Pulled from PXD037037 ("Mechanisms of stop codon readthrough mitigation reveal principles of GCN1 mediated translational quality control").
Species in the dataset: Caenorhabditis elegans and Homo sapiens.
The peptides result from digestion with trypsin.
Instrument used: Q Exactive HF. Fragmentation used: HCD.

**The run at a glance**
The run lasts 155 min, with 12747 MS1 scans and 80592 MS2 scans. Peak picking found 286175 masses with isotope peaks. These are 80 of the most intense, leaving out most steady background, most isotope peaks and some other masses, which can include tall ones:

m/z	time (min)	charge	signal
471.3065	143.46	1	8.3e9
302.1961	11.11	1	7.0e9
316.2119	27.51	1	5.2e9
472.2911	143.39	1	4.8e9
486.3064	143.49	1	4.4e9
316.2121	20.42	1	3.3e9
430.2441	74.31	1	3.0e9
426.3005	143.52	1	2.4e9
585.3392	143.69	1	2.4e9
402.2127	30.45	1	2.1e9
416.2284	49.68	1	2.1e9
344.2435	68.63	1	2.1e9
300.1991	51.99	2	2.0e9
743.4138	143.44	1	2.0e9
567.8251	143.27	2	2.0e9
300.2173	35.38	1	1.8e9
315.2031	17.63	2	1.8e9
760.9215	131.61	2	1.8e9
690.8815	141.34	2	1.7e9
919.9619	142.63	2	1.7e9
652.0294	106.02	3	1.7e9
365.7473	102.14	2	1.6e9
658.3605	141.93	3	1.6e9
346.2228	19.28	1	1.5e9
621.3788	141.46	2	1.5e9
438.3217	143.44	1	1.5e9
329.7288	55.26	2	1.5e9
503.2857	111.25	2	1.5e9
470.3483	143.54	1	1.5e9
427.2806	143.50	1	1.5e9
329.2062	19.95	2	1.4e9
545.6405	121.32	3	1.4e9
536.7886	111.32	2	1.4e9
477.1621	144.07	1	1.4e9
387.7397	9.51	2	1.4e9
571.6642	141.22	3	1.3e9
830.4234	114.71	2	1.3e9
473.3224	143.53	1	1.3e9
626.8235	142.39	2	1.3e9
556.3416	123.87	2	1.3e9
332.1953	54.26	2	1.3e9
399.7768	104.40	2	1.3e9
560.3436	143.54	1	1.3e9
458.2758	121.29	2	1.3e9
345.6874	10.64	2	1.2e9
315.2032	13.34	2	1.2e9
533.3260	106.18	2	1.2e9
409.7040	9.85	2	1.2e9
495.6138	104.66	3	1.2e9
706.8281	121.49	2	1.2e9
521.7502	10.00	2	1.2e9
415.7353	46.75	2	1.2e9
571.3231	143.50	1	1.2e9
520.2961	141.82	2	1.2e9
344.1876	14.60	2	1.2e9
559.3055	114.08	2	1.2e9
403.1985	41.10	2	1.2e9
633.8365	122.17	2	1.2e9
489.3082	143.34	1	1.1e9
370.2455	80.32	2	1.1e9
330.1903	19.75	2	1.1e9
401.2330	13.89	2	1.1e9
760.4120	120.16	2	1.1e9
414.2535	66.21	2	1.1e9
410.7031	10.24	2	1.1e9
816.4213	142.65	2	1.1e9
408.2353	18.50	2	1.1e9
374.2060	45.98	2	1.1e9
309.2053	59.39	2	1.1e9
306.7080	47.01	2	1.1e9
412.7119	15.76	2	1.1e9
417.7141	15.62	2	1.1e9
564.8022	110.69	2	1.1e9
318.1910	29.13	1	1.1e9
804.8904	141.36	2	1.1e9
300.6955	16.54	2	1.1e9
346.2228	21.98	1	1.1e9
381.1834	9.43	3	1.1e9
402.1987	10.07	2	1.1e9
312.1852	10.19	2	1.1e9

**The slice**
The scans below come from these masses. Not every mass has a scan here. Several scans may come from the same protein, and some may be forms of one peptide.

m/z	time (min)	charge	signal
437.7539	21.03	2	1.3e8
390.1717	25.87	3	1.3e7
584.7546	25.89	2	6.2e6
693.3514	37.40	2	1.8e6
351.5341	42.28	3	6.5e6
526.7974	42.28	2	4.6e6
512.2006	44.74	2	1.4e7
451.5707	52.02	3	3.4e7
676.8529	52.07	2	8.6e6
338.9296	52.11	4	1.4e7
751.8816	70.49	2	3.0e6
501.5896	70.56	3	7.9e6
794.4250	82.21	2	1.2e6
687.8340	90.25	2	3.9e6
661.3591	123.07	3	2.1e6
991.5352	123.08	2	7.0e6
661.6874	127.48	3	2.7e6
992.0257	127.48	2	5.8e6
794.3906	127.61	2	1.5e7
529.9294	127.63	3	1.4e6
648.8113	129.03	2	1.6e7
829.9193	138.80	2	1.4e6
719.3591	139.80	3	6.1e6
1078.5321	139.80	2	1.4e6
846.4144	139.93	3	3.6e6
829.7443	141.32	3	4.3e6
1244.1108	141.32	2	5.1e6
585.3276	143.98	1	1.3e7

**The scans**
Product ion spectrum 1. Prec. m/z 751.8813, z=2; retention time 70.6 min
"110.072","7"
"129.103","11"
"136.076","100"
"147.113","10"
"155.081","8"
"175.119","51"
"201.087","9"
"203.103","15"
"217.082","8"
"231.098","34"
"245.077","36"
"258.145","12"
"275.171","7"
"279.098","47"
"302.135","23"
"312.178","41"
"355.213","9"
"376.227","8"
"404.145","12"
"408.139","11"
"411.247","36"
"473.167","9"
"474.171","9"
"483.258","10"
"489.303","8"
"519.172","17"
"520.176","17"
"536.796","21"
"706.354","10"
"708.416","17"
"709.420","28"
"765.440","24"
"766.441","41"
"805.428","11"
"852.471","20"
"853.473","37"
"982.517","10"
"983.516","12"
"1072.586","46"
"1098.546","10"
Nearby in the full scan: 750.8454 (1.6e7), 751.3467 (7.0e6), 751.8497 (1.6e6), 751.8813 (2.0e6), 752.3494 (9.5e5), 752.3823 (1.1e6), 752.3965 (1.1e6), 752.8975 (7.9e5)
Shortlist:
- TEAEPGLVIC[Carbamidomethyl]ER[Deamidated]K (fairly confident)
Peak labels: 1072.586 [y9], 231.098 [b2], 302.135 [b3], 536.796 [y9²⁺], 203.103 [a2], 805.428 [y6], 129.103 [y1-H2O], 706.354 [y5], 147.113 [y1]

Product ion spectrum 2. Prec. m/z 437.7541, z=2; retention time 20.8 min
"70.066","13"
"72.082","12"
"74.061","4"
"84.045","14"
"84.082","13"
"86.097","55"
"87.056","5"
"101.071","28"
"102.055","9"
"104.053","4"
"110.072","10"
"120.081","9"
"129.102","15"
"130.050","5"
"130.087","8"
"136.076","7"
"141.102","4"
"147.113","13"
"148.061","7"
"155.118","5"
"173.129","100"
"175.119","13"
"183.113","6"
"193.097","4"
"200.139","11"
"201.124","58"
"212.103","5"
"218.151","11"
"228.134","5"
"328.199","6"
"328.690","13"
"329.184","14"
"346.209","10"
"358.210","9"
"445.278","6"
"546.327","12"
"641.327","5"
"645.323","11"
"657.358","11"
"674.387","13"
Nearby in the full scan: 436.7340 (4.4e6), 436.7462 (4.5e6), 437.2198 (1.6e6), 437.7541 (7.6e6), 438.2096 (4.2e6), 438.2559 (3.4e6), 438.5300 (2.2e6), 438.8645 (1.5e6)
Shortlist:
- TVQEKAAK (tentative)
Peak labels: 173.129 [a2], 201.124 [b2], 101.071 [immonium Q], 129.102 [y1-H2O], 329.184 [b3], 84.045 [immonium E-H2O], 328.690 [y6-H2O²⁺], 674.387 [y6], 147.113 [y1], 84.082 [immonium K-NH3], 72.082 [immonium V], 546.327 [y5], 200.139 [y2-H2O], 657.358 [b6], 218.151 [y2], 102.055 [immonium E], 130.087 [y1-NH3], 183.113 [b2-H2O], 228.134 [int VQ], 74.061 [a1]

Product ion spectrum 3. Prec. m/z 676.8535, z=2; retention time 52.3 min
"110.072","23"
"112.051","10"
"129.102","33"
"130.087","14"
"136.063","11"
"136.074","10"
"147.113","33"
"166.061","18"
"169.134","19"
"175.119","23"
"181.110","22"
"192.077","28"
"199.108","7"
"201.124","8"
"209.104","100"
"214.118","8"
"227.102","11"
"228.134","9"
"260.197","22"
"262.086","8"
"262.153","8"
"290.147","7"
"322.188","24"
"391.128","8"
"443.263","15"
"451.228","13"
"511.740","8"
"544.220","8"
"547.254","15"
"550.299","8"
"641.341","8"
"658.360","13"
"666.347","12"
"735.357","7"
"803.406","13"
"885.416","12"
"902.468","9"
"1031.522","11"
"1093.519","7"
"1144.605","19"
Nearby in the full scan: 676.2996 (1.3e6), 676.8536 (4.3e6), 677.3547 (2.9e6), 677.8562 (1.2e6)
Shortlist:
- AHLEVHYQDLK (confident)
Peak labels: 209.104 [b2], 147.113 [y1], 129.102 [y1-H2O], 322.188 [b3], 110.072 [immonium H], 260.197 [y2], 181.110 [a2], 1144.605 [y9], 547.254 [b9²⁺], 130.087 [y1-NH3], 803.406 [y6], 451.228 [b4], 666.347 [y5], 1031.522 [y8], 136.074 [immonium Y], 902.468 [y7], 550.299 [b5], 544.220 [int HYQD], 641.341 [y10²⁺], 1093.519 [b9]

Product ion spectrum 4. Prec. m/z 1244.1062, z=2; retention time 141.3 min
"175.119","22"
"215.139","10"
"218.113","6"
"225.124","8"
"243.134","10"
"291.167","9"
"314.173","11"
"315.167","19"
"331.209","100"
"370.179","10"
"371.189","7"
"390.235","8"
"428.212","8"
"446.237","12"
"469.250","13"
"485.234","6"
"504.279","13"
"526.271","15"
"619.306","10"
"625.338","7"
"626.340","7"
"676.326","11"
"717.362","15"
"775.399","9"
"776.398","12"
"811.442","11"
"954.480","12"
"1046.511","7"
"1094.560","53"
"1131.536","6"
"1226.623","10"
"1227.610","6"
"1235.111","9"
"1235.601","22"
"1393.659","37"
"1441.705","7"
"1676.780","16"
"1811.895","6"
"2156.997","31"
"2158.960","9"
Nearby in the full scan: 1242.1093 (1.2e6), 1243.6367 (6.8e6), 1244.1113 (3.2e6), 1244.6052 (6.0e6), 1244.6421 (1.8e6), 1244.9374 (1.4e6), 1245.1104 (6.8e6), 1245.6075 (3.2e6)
Shortlist:
- [Acetyl]-SIANLNRPADAFEQLETEDGVR (fairly confident)
Peak labels: 331.209 [y3], 1094.560 [b10], 1393.659 [y12], 2156.997 [b19], 175.119 [y1], 1235.601 [precursor-NH3²⁺], 1676.780 [y15], 446.237 [y4], 676.326 [y6], 314.173 [b3], 811.442 [b7], 215.139 [a2], 243.134 [b2], 1235.111 [precursor-H2O²⁺], 225.124 [b2-H2O], 428.212 [b4], 1441.705 [b13], 1046.511 [y9], 1811.895 [b16]

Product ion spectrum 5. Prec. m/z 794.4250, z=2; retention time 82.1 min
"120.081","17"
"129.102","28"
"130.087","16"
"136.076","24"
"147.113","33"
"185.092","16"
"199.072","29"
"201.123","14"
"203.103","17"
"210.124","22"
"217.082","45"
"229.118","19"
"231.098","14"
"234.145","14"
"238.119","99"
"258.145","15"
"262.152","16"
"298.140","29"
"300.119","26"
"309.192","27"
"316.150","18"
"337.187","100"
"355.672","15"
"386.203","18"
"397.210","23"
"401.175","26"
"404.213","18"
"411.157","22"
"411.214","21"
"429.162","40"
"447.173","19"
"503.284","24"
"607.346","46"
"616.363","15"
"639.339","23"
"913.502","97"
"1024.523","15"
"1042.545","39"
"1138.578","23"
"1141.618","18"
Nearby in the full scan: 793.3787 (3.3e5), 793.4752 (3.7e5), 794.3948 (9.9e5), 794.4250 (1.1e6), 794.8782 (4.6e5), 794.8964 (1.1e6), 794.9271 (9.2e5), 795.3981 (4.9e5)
Shortlist:
- KTSEVEPAEIVEQK with an M+1 precursor (confident)
Peak labels: 913.502 [y8], 1042.545 [y9], 147.113 [y1], 298.140 [int EPA], 129.102 [y1-H2O], 503.284 [y4], 397.210 [int VEPA], 639.339 [int PAEIVE], 404.213 [y3], 1141.618 [y10], 316.150 [int SEV], 386.203 [b7²⁺], 130.087 [y1-NH3], 1024.523 [y9-H2O], 258.145 [y2-NH3], 616.363 [y5]

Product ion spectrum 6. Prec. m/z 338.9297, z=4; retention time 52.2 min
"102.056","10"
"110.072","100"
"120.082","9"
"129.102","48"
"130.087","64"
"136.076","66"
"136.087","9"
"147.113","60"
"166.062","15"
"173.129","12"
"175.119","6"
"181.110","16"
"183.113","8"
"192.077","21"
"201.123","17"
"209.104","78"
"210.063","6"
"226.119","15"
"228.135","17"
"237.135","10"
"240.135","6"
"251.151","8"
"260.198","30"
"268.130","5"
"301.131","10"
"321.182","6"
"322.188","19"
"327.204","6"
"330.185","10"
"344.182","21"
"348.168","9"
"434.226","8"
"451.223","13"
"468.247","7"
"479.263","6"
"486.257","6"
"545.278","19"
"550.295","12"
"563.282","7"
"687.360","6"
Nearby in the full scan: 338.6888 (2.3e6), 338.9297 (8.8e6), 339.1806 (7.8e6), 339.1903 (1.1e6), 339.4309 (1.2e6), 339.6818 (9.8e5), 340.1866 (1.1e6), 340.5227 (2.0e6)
The same neutral mass as scan 3, at another charge and at about the same time. The peaks in common include that scan's b2, b3, b5, y1 and y2.
Shortlist:
- AHLEVHYQDLK (confident)
Peak labels: 110.072 [immonium H], 209.104 [b2], 136.076 [immonium Y], 130.087 [y1-NH3], 147.113 [y1], 129.102 [y1-H2O], 260.198 [y2], 344.182 [b6²⁺], 322.188 [b3], 181.110 [a2], 226.119 [b4²⁺], 550.295 [b5], 237.135 [int VH], 102.056 [immonium E], 301.131 [int HY], 251.151 [int HL], 479.263 [int HLEV], 486.257 [y4-NH3], 687.360 [b6]

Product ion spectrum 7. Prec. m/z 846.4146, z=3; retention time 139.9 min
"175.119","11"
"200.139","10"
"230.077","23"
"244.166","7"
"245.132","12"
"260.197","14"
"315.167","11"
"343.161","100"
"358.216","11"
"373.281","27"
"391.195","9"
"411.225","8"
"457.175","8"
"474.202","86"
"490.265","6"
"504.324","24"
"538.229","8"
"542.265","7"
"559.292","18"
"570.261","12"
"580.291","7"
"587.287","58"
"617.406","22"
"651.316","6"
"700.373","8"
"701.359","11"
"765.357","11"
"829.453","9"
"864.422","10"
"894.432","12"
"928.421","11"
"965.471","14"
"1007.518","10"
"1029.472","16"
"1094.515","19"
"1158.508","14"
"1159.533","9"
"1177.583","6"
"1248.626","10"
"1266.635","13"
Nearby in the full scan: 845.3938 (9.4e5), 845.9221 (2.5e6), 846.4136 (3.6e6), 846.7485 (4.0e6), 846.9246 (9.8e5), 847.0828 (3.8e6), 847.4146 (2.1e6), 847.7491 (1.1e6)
Shortlist:
- VSIGIHGDDITSAIETYNLM[Oxidation]SER (confident)
Peak labels: 1094.515 [y9-CH4SO], 1029.472 [y8], 965.471 [y8-CH4SO], 1158.508 [y9], 1266.635 [b13], 894.432 [b9], 765.357 [y6], 701.359 [y6-CH4SO], 928.421 [y7], 175.119 [y1], 864.422 [y7-CH4SO], 1007.518 [b10], 1248.626 [b13-H2O], 391.195 [y3], 538.229 [y4], 651.316 [y5], 1177.583 [b12-H2O]

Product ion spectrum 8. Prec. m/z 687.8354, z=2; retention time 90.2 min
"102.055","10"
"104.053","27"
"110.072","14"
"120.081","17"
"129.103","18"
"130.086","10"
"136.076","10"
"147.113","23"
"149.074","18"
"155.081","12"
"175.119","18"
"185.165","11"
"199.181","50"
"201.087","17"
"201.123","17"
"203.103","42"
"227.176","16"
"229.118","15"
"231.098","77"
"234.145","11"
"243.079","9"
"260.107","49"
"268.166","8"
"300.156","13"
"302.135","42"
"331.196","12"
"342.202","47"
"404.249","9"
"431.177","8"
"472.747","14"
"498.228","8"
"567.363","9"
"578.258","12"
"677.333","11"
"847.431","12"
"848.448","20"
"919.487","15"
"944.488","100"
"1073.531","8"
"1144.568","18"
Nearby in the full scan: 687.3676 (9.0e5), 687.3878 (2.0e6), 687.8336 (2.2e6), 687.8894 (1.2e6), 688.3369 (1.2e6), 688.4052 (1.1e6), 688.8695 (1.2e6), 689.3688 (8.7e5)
Shortlist: no reliable match

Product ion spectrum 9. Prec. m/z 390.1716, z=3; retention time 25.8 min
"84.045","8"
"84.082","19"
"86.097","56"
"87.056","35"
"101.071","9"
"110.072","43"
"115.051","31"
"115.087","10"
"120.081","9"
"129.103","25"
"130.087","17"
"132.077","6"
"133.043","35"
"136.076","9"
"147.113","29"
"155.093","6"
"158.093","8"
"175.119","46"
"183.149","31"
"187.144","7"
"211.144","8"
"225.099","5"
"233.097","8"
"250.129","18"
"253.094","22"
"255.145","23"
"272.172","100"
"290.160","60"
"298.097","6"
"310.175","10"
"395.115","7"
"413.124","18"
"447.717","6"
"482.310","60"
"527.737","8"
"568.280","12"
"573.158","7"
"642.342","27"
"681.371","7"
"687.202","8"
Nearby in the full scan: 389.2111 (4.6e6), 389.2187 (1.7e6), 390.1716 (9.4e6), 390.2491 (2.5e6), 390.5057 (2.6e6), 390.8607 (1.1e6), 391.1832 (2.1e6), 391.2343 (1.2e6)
Shortlist:
- GGC[Carbamidomethyl]DHC[Carbamidomethyl]PIPR (confident)
Peak labels: 272.172 [y2], 482.310 [y4], 86.097 [immonium L/I], 175.119 [y1], 110.072 [immonium H], 133.043 [immonium C(cam)], 87.056 [a2], 115.051 [b2], 183.149 [int PI-CO], 642.342 [y5], 255.145 [y2-NH3], 253.094 [int DH], 413.124 [int C[Carbamidomethyl]DH], 687.202 [b6], 527.737 [y8²⁺], 158.093 [y1-NH3], 211.144 [int PI], 573.158 [int C[Carbamidomethyl]DHC[Carbamidomethyl]], 298.097 [int HC[Carbamidomethyl]], 447.717 [y7²⁺], 225.099 [int DH-CO]

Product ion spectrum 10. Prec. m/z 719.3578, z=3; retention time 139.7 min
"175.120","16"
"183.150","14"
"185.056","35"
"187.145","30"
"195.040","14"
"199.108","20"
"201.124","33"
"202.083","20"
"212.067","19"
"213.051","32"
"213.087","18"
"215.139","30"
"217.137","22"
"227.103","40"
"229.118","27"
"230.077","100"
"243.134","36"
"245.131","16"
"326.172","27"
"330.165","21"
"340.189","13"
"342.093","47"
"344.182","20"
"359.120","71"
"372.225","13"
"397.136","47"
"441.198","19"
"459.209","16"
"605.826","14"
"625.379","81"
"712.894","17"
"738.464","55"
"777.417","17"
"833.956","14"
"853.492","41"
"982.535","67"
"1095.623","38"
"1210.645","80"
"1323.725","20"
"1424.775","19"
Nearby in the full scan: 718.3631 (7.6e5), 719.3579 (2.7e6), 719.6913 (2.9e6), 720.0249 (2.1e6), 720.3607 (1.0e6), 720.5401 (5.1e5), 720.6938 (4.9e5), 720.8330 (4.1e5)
Shortlist:
- DNEMLETIDIEDLPRPQK (confident)
Peak labels: 230.077 [b2], 625.379 [y5], 1210.645 [y10], 359.120 [b3], 982.535 [y8], 738.464 [y6], 342.093 [b3-NH3], 853.492 [y7], 1095.623 [y9], 243.134 [int LE], 201.124 [int ID-CO], 213.051 [b2-NH3], 187.145 [int TI-CO], 215.139 [int TI], 229.118 [int ID], 326.172 [int DLP], 217.137 [int ML-CO], 330.165 [int TID], 1323.725 [y11], 202.083 [a2], 344.182 [int LET], 212.067 [b2-H2O], 1424.775 [y12], 777.417 [y13²⁺], 712.894 [y12²⁺], 245.131 [int ML], 459.209 [int ETID], 833.956 [y14²⁺], 605.826 [y10²⁺], 372.225 [y3]

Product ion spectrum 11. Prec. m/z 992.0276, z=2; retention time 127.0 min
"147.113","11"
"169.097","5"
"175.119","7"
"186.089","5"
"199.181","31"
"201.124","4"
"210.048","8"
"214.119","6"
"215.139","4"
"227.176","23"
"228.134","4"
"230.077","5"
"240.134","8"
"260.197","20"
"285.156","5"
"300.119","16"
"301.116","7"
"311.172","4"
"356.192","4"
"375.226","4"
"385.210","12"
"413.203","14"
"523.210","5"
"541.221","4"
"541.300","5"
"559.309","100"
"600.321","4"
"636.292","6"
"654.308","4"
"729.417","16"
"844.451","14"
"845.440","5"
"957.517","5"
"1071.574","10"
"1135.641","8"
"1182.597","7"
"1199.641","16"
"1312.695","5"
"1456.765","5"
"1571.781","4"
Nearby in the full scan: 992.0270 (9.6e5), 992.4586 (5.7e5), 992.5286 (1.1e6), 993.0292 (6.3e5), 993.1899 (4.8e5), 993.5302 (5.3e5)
Shortlist:
- LIANN[Deamidated]GSIQNIDGIPSDIK (fairly confident)
Peak labels: 559.309 [y5], 199.181 [a2], 227.176 [b2], 260.197 [y2], 300.119 [int PSD], 729.417 [y7], 1199.641 [y11], 844.451 [y8], 413.203 [int IPSD], 147.113 [y1], 1071.574 [y10], 301.116 [int ANN[Deamidated]], 1182.597 [y11-NH3], 541.300 [y5-H2O], 1312.695 [y12], 957.517 [y9], 1456.765 [y14], 230.077 [int NN[Deamidated]], 186.089 [int AN], 600.321 [y11²⁺], 1571.781 [y15], 375.226 [y3], 654.308 [b7-NH3], 356.192 [int IQN], 228.134 [int NI], 201.124 [int SI]

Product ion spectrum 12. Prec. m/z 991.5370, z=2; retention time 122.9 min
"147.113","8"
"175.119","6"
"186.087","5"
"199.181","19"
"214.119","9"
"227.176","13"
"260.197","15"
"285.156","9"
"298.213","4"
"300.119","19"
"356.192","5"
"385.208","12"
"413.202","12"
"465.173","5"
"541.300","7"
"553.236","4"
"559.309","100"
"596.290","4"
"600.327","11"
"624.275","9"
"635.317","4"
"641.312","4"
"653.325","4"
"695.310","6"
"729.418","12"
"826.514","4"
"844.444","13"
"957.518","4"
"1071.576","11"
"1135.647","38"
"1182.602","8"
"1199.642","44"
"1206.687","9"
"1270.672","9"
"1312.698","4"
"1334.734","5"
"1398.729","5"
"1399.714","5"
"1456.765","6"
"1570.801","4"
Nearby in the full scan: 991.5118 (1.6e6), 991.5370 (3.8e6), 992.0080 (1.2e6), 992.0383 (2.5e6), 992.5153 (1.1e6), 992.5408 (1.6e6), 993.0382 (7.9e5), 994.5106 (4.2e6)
Against scan 11, this peptide measures about 0.98 Da lighter. The peaks in common include that scan's y7, y8, y9, y10, y11, y11²⁺, y12 and y14. Moved by the same mass: scan 11's y15 to 1570.801.
Shortlist:
- LIANNGSIQNIDGIPSDIK (confident)
Peak labels: 559.309 [y5], 1199.642 [y11], 199.181 [a2], 300.119 [int PSD], 260.197 [y2], 227.176 [b2], 844.444 [y8], 729.418 [y7], 413.202 [int IPSD], 1071.576 [y10], 600.327 [y11²⁺], 1182.602 [y11-NH3], 147.113 [y1], 541.300 [y5-H2O], 1456.765 [y14], 356.192 [int IQN], 186.087 [int AN], 1312.698 [y12], 957.518 [y9], 653.325 [b7-NH3], 298.213 [b3], 1570.801 [y15]

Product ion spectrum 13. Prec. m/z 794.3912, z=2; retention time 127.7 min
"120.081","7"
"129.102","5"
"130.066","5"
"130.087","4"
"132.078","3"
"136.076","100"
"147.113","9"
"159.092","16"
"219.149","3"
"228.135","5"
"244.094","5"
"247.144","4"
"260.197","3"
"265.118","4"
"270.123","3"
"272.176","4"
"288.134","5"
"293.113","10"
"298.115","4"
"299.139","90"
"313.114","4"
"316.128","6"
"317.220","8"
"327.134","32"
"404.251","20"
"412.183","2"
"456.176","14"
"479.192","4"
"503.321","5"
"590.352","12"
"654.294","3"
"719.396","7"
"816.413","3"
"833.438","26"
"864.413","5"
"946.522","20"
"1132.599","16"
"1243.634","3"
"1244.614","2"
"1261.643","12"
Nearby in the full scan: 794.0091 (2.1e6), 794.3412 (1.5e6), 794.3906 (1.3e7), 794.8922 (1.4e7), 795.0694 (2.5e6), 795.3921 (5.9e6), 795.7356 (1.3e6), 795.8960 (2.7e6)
Shortlist:
- YYEWLNESVSGIK (confident)
Peak labels: 136.076 [immonium Y], 299.139 [a2], 327.134 [b2], 833.438 [y8], 946.522 [y9], 404.251 [y4], 1132.599 [y10], 159.092 [immonium W], 456.176 [b3], 590.352 [y6], 1261.643 [y11], 293.113 [int YE], 147.113 [y1], 317.220 [y3], 719.396 [y7], 316.128 [int EW], 503.321 [y5], 129.102 [y1-H2O], 244.094 [int NE], 288.134 [int EW-CO], 228.135 [int LN], 130.087 [y1-NH3], 265.118 [int YE-CO], 479.192 [int YEW], 1243.634 [y11-H2O], 260.197 [y2], 816.413 [y8-NH3], 1244.614 [y11-NH3]

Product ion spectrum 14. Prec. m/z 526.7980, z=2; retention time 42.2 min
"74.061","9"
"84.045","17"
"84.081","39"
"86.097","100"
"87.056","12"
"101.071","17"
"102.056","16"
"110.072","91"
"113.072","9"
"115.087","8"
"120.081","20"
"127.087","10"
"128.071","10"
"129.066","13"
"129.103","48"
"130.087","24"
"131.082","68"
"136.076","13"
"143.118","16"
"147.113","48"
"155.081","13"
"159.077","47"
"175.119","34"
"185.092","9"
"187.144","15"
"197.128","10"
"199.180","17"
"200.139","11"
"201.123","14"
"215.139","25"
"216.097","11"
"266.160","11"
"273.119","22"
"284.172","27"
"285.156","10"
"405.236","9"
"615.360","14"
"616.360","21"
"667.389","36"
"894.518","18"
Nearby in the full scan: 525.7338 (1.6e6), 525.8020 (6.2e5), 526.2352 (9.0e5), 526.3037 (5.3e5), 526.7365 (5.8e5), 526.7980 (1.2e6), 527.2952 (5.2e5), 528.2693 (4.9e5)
Shortlist:
- SAGGIGLNVHK (confident)
Peak labels: 86.097 [immonium L/I], 110.072 [immonium H], 131.082 [a2], 129.103 [y1-H2O], 147.113 [y1], 159.077 [b2], 84.081 [immonium K-NH3], 667.389 [y6], 284.172 [y2], 130.087 [y1-NH3], 273.119 [b4], 894.518 [y9], 101.071 [int AG-CO], 129.066 [int AG], 87.056 [immonium N], 266.160 [y2-H2O], 216.097 [b3], 285.156 [int GLN]

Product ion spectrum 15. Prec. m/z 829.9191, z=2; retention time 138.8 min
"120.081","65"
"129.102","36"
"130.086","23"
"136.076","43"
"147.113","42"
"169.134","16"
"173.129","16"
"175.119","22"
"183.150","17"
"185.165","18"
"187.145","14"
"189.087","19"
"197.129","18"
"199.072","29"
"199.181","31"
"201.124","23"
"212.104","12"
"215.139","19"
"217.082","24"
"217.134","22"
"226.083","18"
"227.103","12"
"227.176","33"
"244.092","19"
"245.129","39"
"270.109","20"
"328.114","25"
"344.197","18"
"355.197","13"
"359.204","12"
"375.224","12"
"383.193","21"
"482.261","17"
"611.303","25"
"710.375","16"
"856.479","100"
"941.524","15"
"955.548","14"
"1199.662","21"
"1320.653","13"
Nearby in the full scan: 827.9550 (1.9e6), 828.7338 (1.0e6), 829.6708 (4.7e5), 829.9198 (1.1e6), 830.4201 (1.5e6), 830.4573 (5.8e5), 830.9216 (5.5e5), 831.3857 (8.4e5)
Shortlist:
- DTENPFVPGDIVEVK (fairly confident)
Peak labels: 856.479 [y8], 120.081 [immonium F], 147.113 [y1], 129.102 [y1-H2O], 199.072 [b2-H2O], 328.114 [b3-H2O], 611.303 [int PGDIVE], 217.082 [b2], 130.086 [y1-NH3], 383.193 [int PGDI], 1199.662 [y11], 270.109 [int PGD], 189.087 [a2], 344.197 [int PFV], 482.261 [int PGDIV], 955.548 [y9], 375.224 [y3]

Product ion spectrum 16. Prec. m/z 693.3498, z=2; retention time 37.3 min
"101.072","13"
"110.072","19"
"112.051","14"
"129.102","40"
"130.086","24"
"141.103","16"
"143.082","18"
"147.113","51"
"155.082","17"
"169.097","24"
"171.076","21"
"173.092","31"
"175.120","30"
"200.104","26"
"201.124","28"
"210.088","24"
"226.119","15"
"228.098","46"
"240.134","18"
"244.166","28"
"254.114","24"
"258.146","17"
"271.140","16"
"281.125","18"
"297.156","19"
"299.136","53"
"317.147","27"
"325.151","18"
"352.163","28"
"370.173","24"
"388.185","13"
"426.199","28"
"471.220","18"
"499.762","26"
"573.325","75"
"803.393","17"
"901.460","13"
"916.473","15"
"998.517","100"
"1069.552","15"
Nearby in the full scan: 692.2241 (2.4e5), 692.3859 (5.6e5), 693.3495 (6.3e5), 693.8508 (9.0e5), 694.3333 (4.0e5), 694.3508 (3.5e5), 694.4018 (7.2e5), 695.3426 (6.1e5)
Shortlist:
- GSTAAPAQEPTVEK (fairly confident)
Peak labels: 998.517 [y9], 573.325 [y5], 299.136 [b4-H2O], 147.113 [y1], 228.098 [b3-H2O], 129.102 [y1-H2O], 173.092 [int TA], 201.124 [int TV], 426.199 [int PAQE], 317.147 [b4], 499.762 [y9²⁺], 200.104 [int AQ], 370.173 [b5-H2O], 130.086 [y1-NH3], 169.097 [int AP], 297.156 [int PAQ], 240.134 [int AAP], 143.082 [int AA], 155.082 [int TA-H2O], 258.146 [y2-H2O], 141.103 [int AP-CO], 1069.552 [y10], 388.185 [b5], 101.072 [immonium Q], 901.460 [y8]

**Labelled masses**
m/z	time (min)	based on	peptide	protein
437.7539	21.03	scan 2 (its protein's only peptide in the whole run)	TVQEKAAK (uncertain)	PLEKHH1, if the peptide is right (rests on one peptide)
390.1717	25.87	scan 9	GGC[Carbamidomethyl]DHC[Carbamidomethyl]PIPR	col-73
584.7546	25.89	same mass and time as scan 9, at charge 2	GGC[Carbamidomethyl]DHC[Carbamidomethyl]PIPR	col-73
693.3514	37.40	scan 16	GSTAAPAQEPTVEK	ttn-1
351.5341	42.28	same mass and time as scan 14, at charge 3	SAGGIGLNVHK	rnr-1
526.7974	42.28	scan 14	SAGGIGLNVHK	rnr-1
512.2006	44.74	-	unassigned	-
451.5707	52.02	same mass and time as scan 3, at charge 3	AHLEVHYQDLK	ndk-1
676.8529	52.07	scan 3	AHLEVHYQDLK	ndk-1
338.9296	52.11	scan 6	AHLEVHYQDLK	ndk-1
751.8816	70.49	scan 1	TEAEPGLVIC[Carbamidomethyl]ER[Deamidated]K	tcc-1
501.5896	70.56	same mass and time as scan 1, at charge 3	TEAEPGLVIC[Carbamidomethyl]ER[Deamidated]K	tcc-1
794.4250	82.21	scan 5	KTSEVEPAEIVEQK with an M+1 precursor	ttn-1
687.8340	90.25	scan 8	unassigned	-
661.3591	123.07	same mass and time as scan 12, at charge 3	LIANNGSIQNIDGIPSDIK	rnr-1
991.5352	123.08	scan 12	LIANNGSIQNIDGIPSDIK	rnr-1
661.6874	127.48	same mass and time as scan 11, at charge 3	LIANN[Deamidated]GSIQNIDGIPSDIK	rnr-1
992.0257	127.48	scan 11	LIANN[Deamidated]GSIQNIDGIPSDIK	rnr-1
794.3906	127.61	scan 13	YYEWLNESVSGIK	tcc-1
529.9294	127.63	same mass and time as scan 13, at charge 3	YYEWLNESVSGIK	tcc-1
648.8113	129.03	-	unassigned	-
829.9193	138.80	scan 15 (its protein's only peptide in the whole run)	DTENPFVPGDIVEVK	spt-5 (rests on one peptide)
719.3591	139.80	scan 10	DNEMLETIDIEDLPRPQK	coa-3
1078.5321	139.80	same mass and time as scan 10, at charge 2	DNEMLETIDIEDLPRPQK	coa-3
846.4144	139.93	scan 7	VSIGIHGDDITSAIETYNLM[Oxidation]SER	rnr-1
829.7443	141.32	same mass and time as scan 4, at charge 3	[Acetyl]-SIANLNRPADAFEQLETEDGVR	eif-1
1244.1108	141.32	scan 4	[Acetyl]-SIANLNRPADAFEQLETEDGVR	eif-1
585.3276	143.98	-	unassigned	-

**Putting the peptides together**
- Scans 1 and 13: 2 peptides of Ribosome-binding protein 1 (tcc-1, Q9GRZ9). These scans cover residues 546-558 and 581-593 of its 676 residues.
- Scans 5 and 16: 2 peptides of Titin homolog (ttn-1, G4SLH0). These scans cover residues 4750-4763 and 6312-6325 of its 18562 residues.
- Scans 7, 11, 12 and 14: 3 peptides of Ribonucleoside-diphosphate reductase large subunit (rnr-1, Q03604). These scans cover residues 180-202, 250-260 and 665-683 of its 788 residues.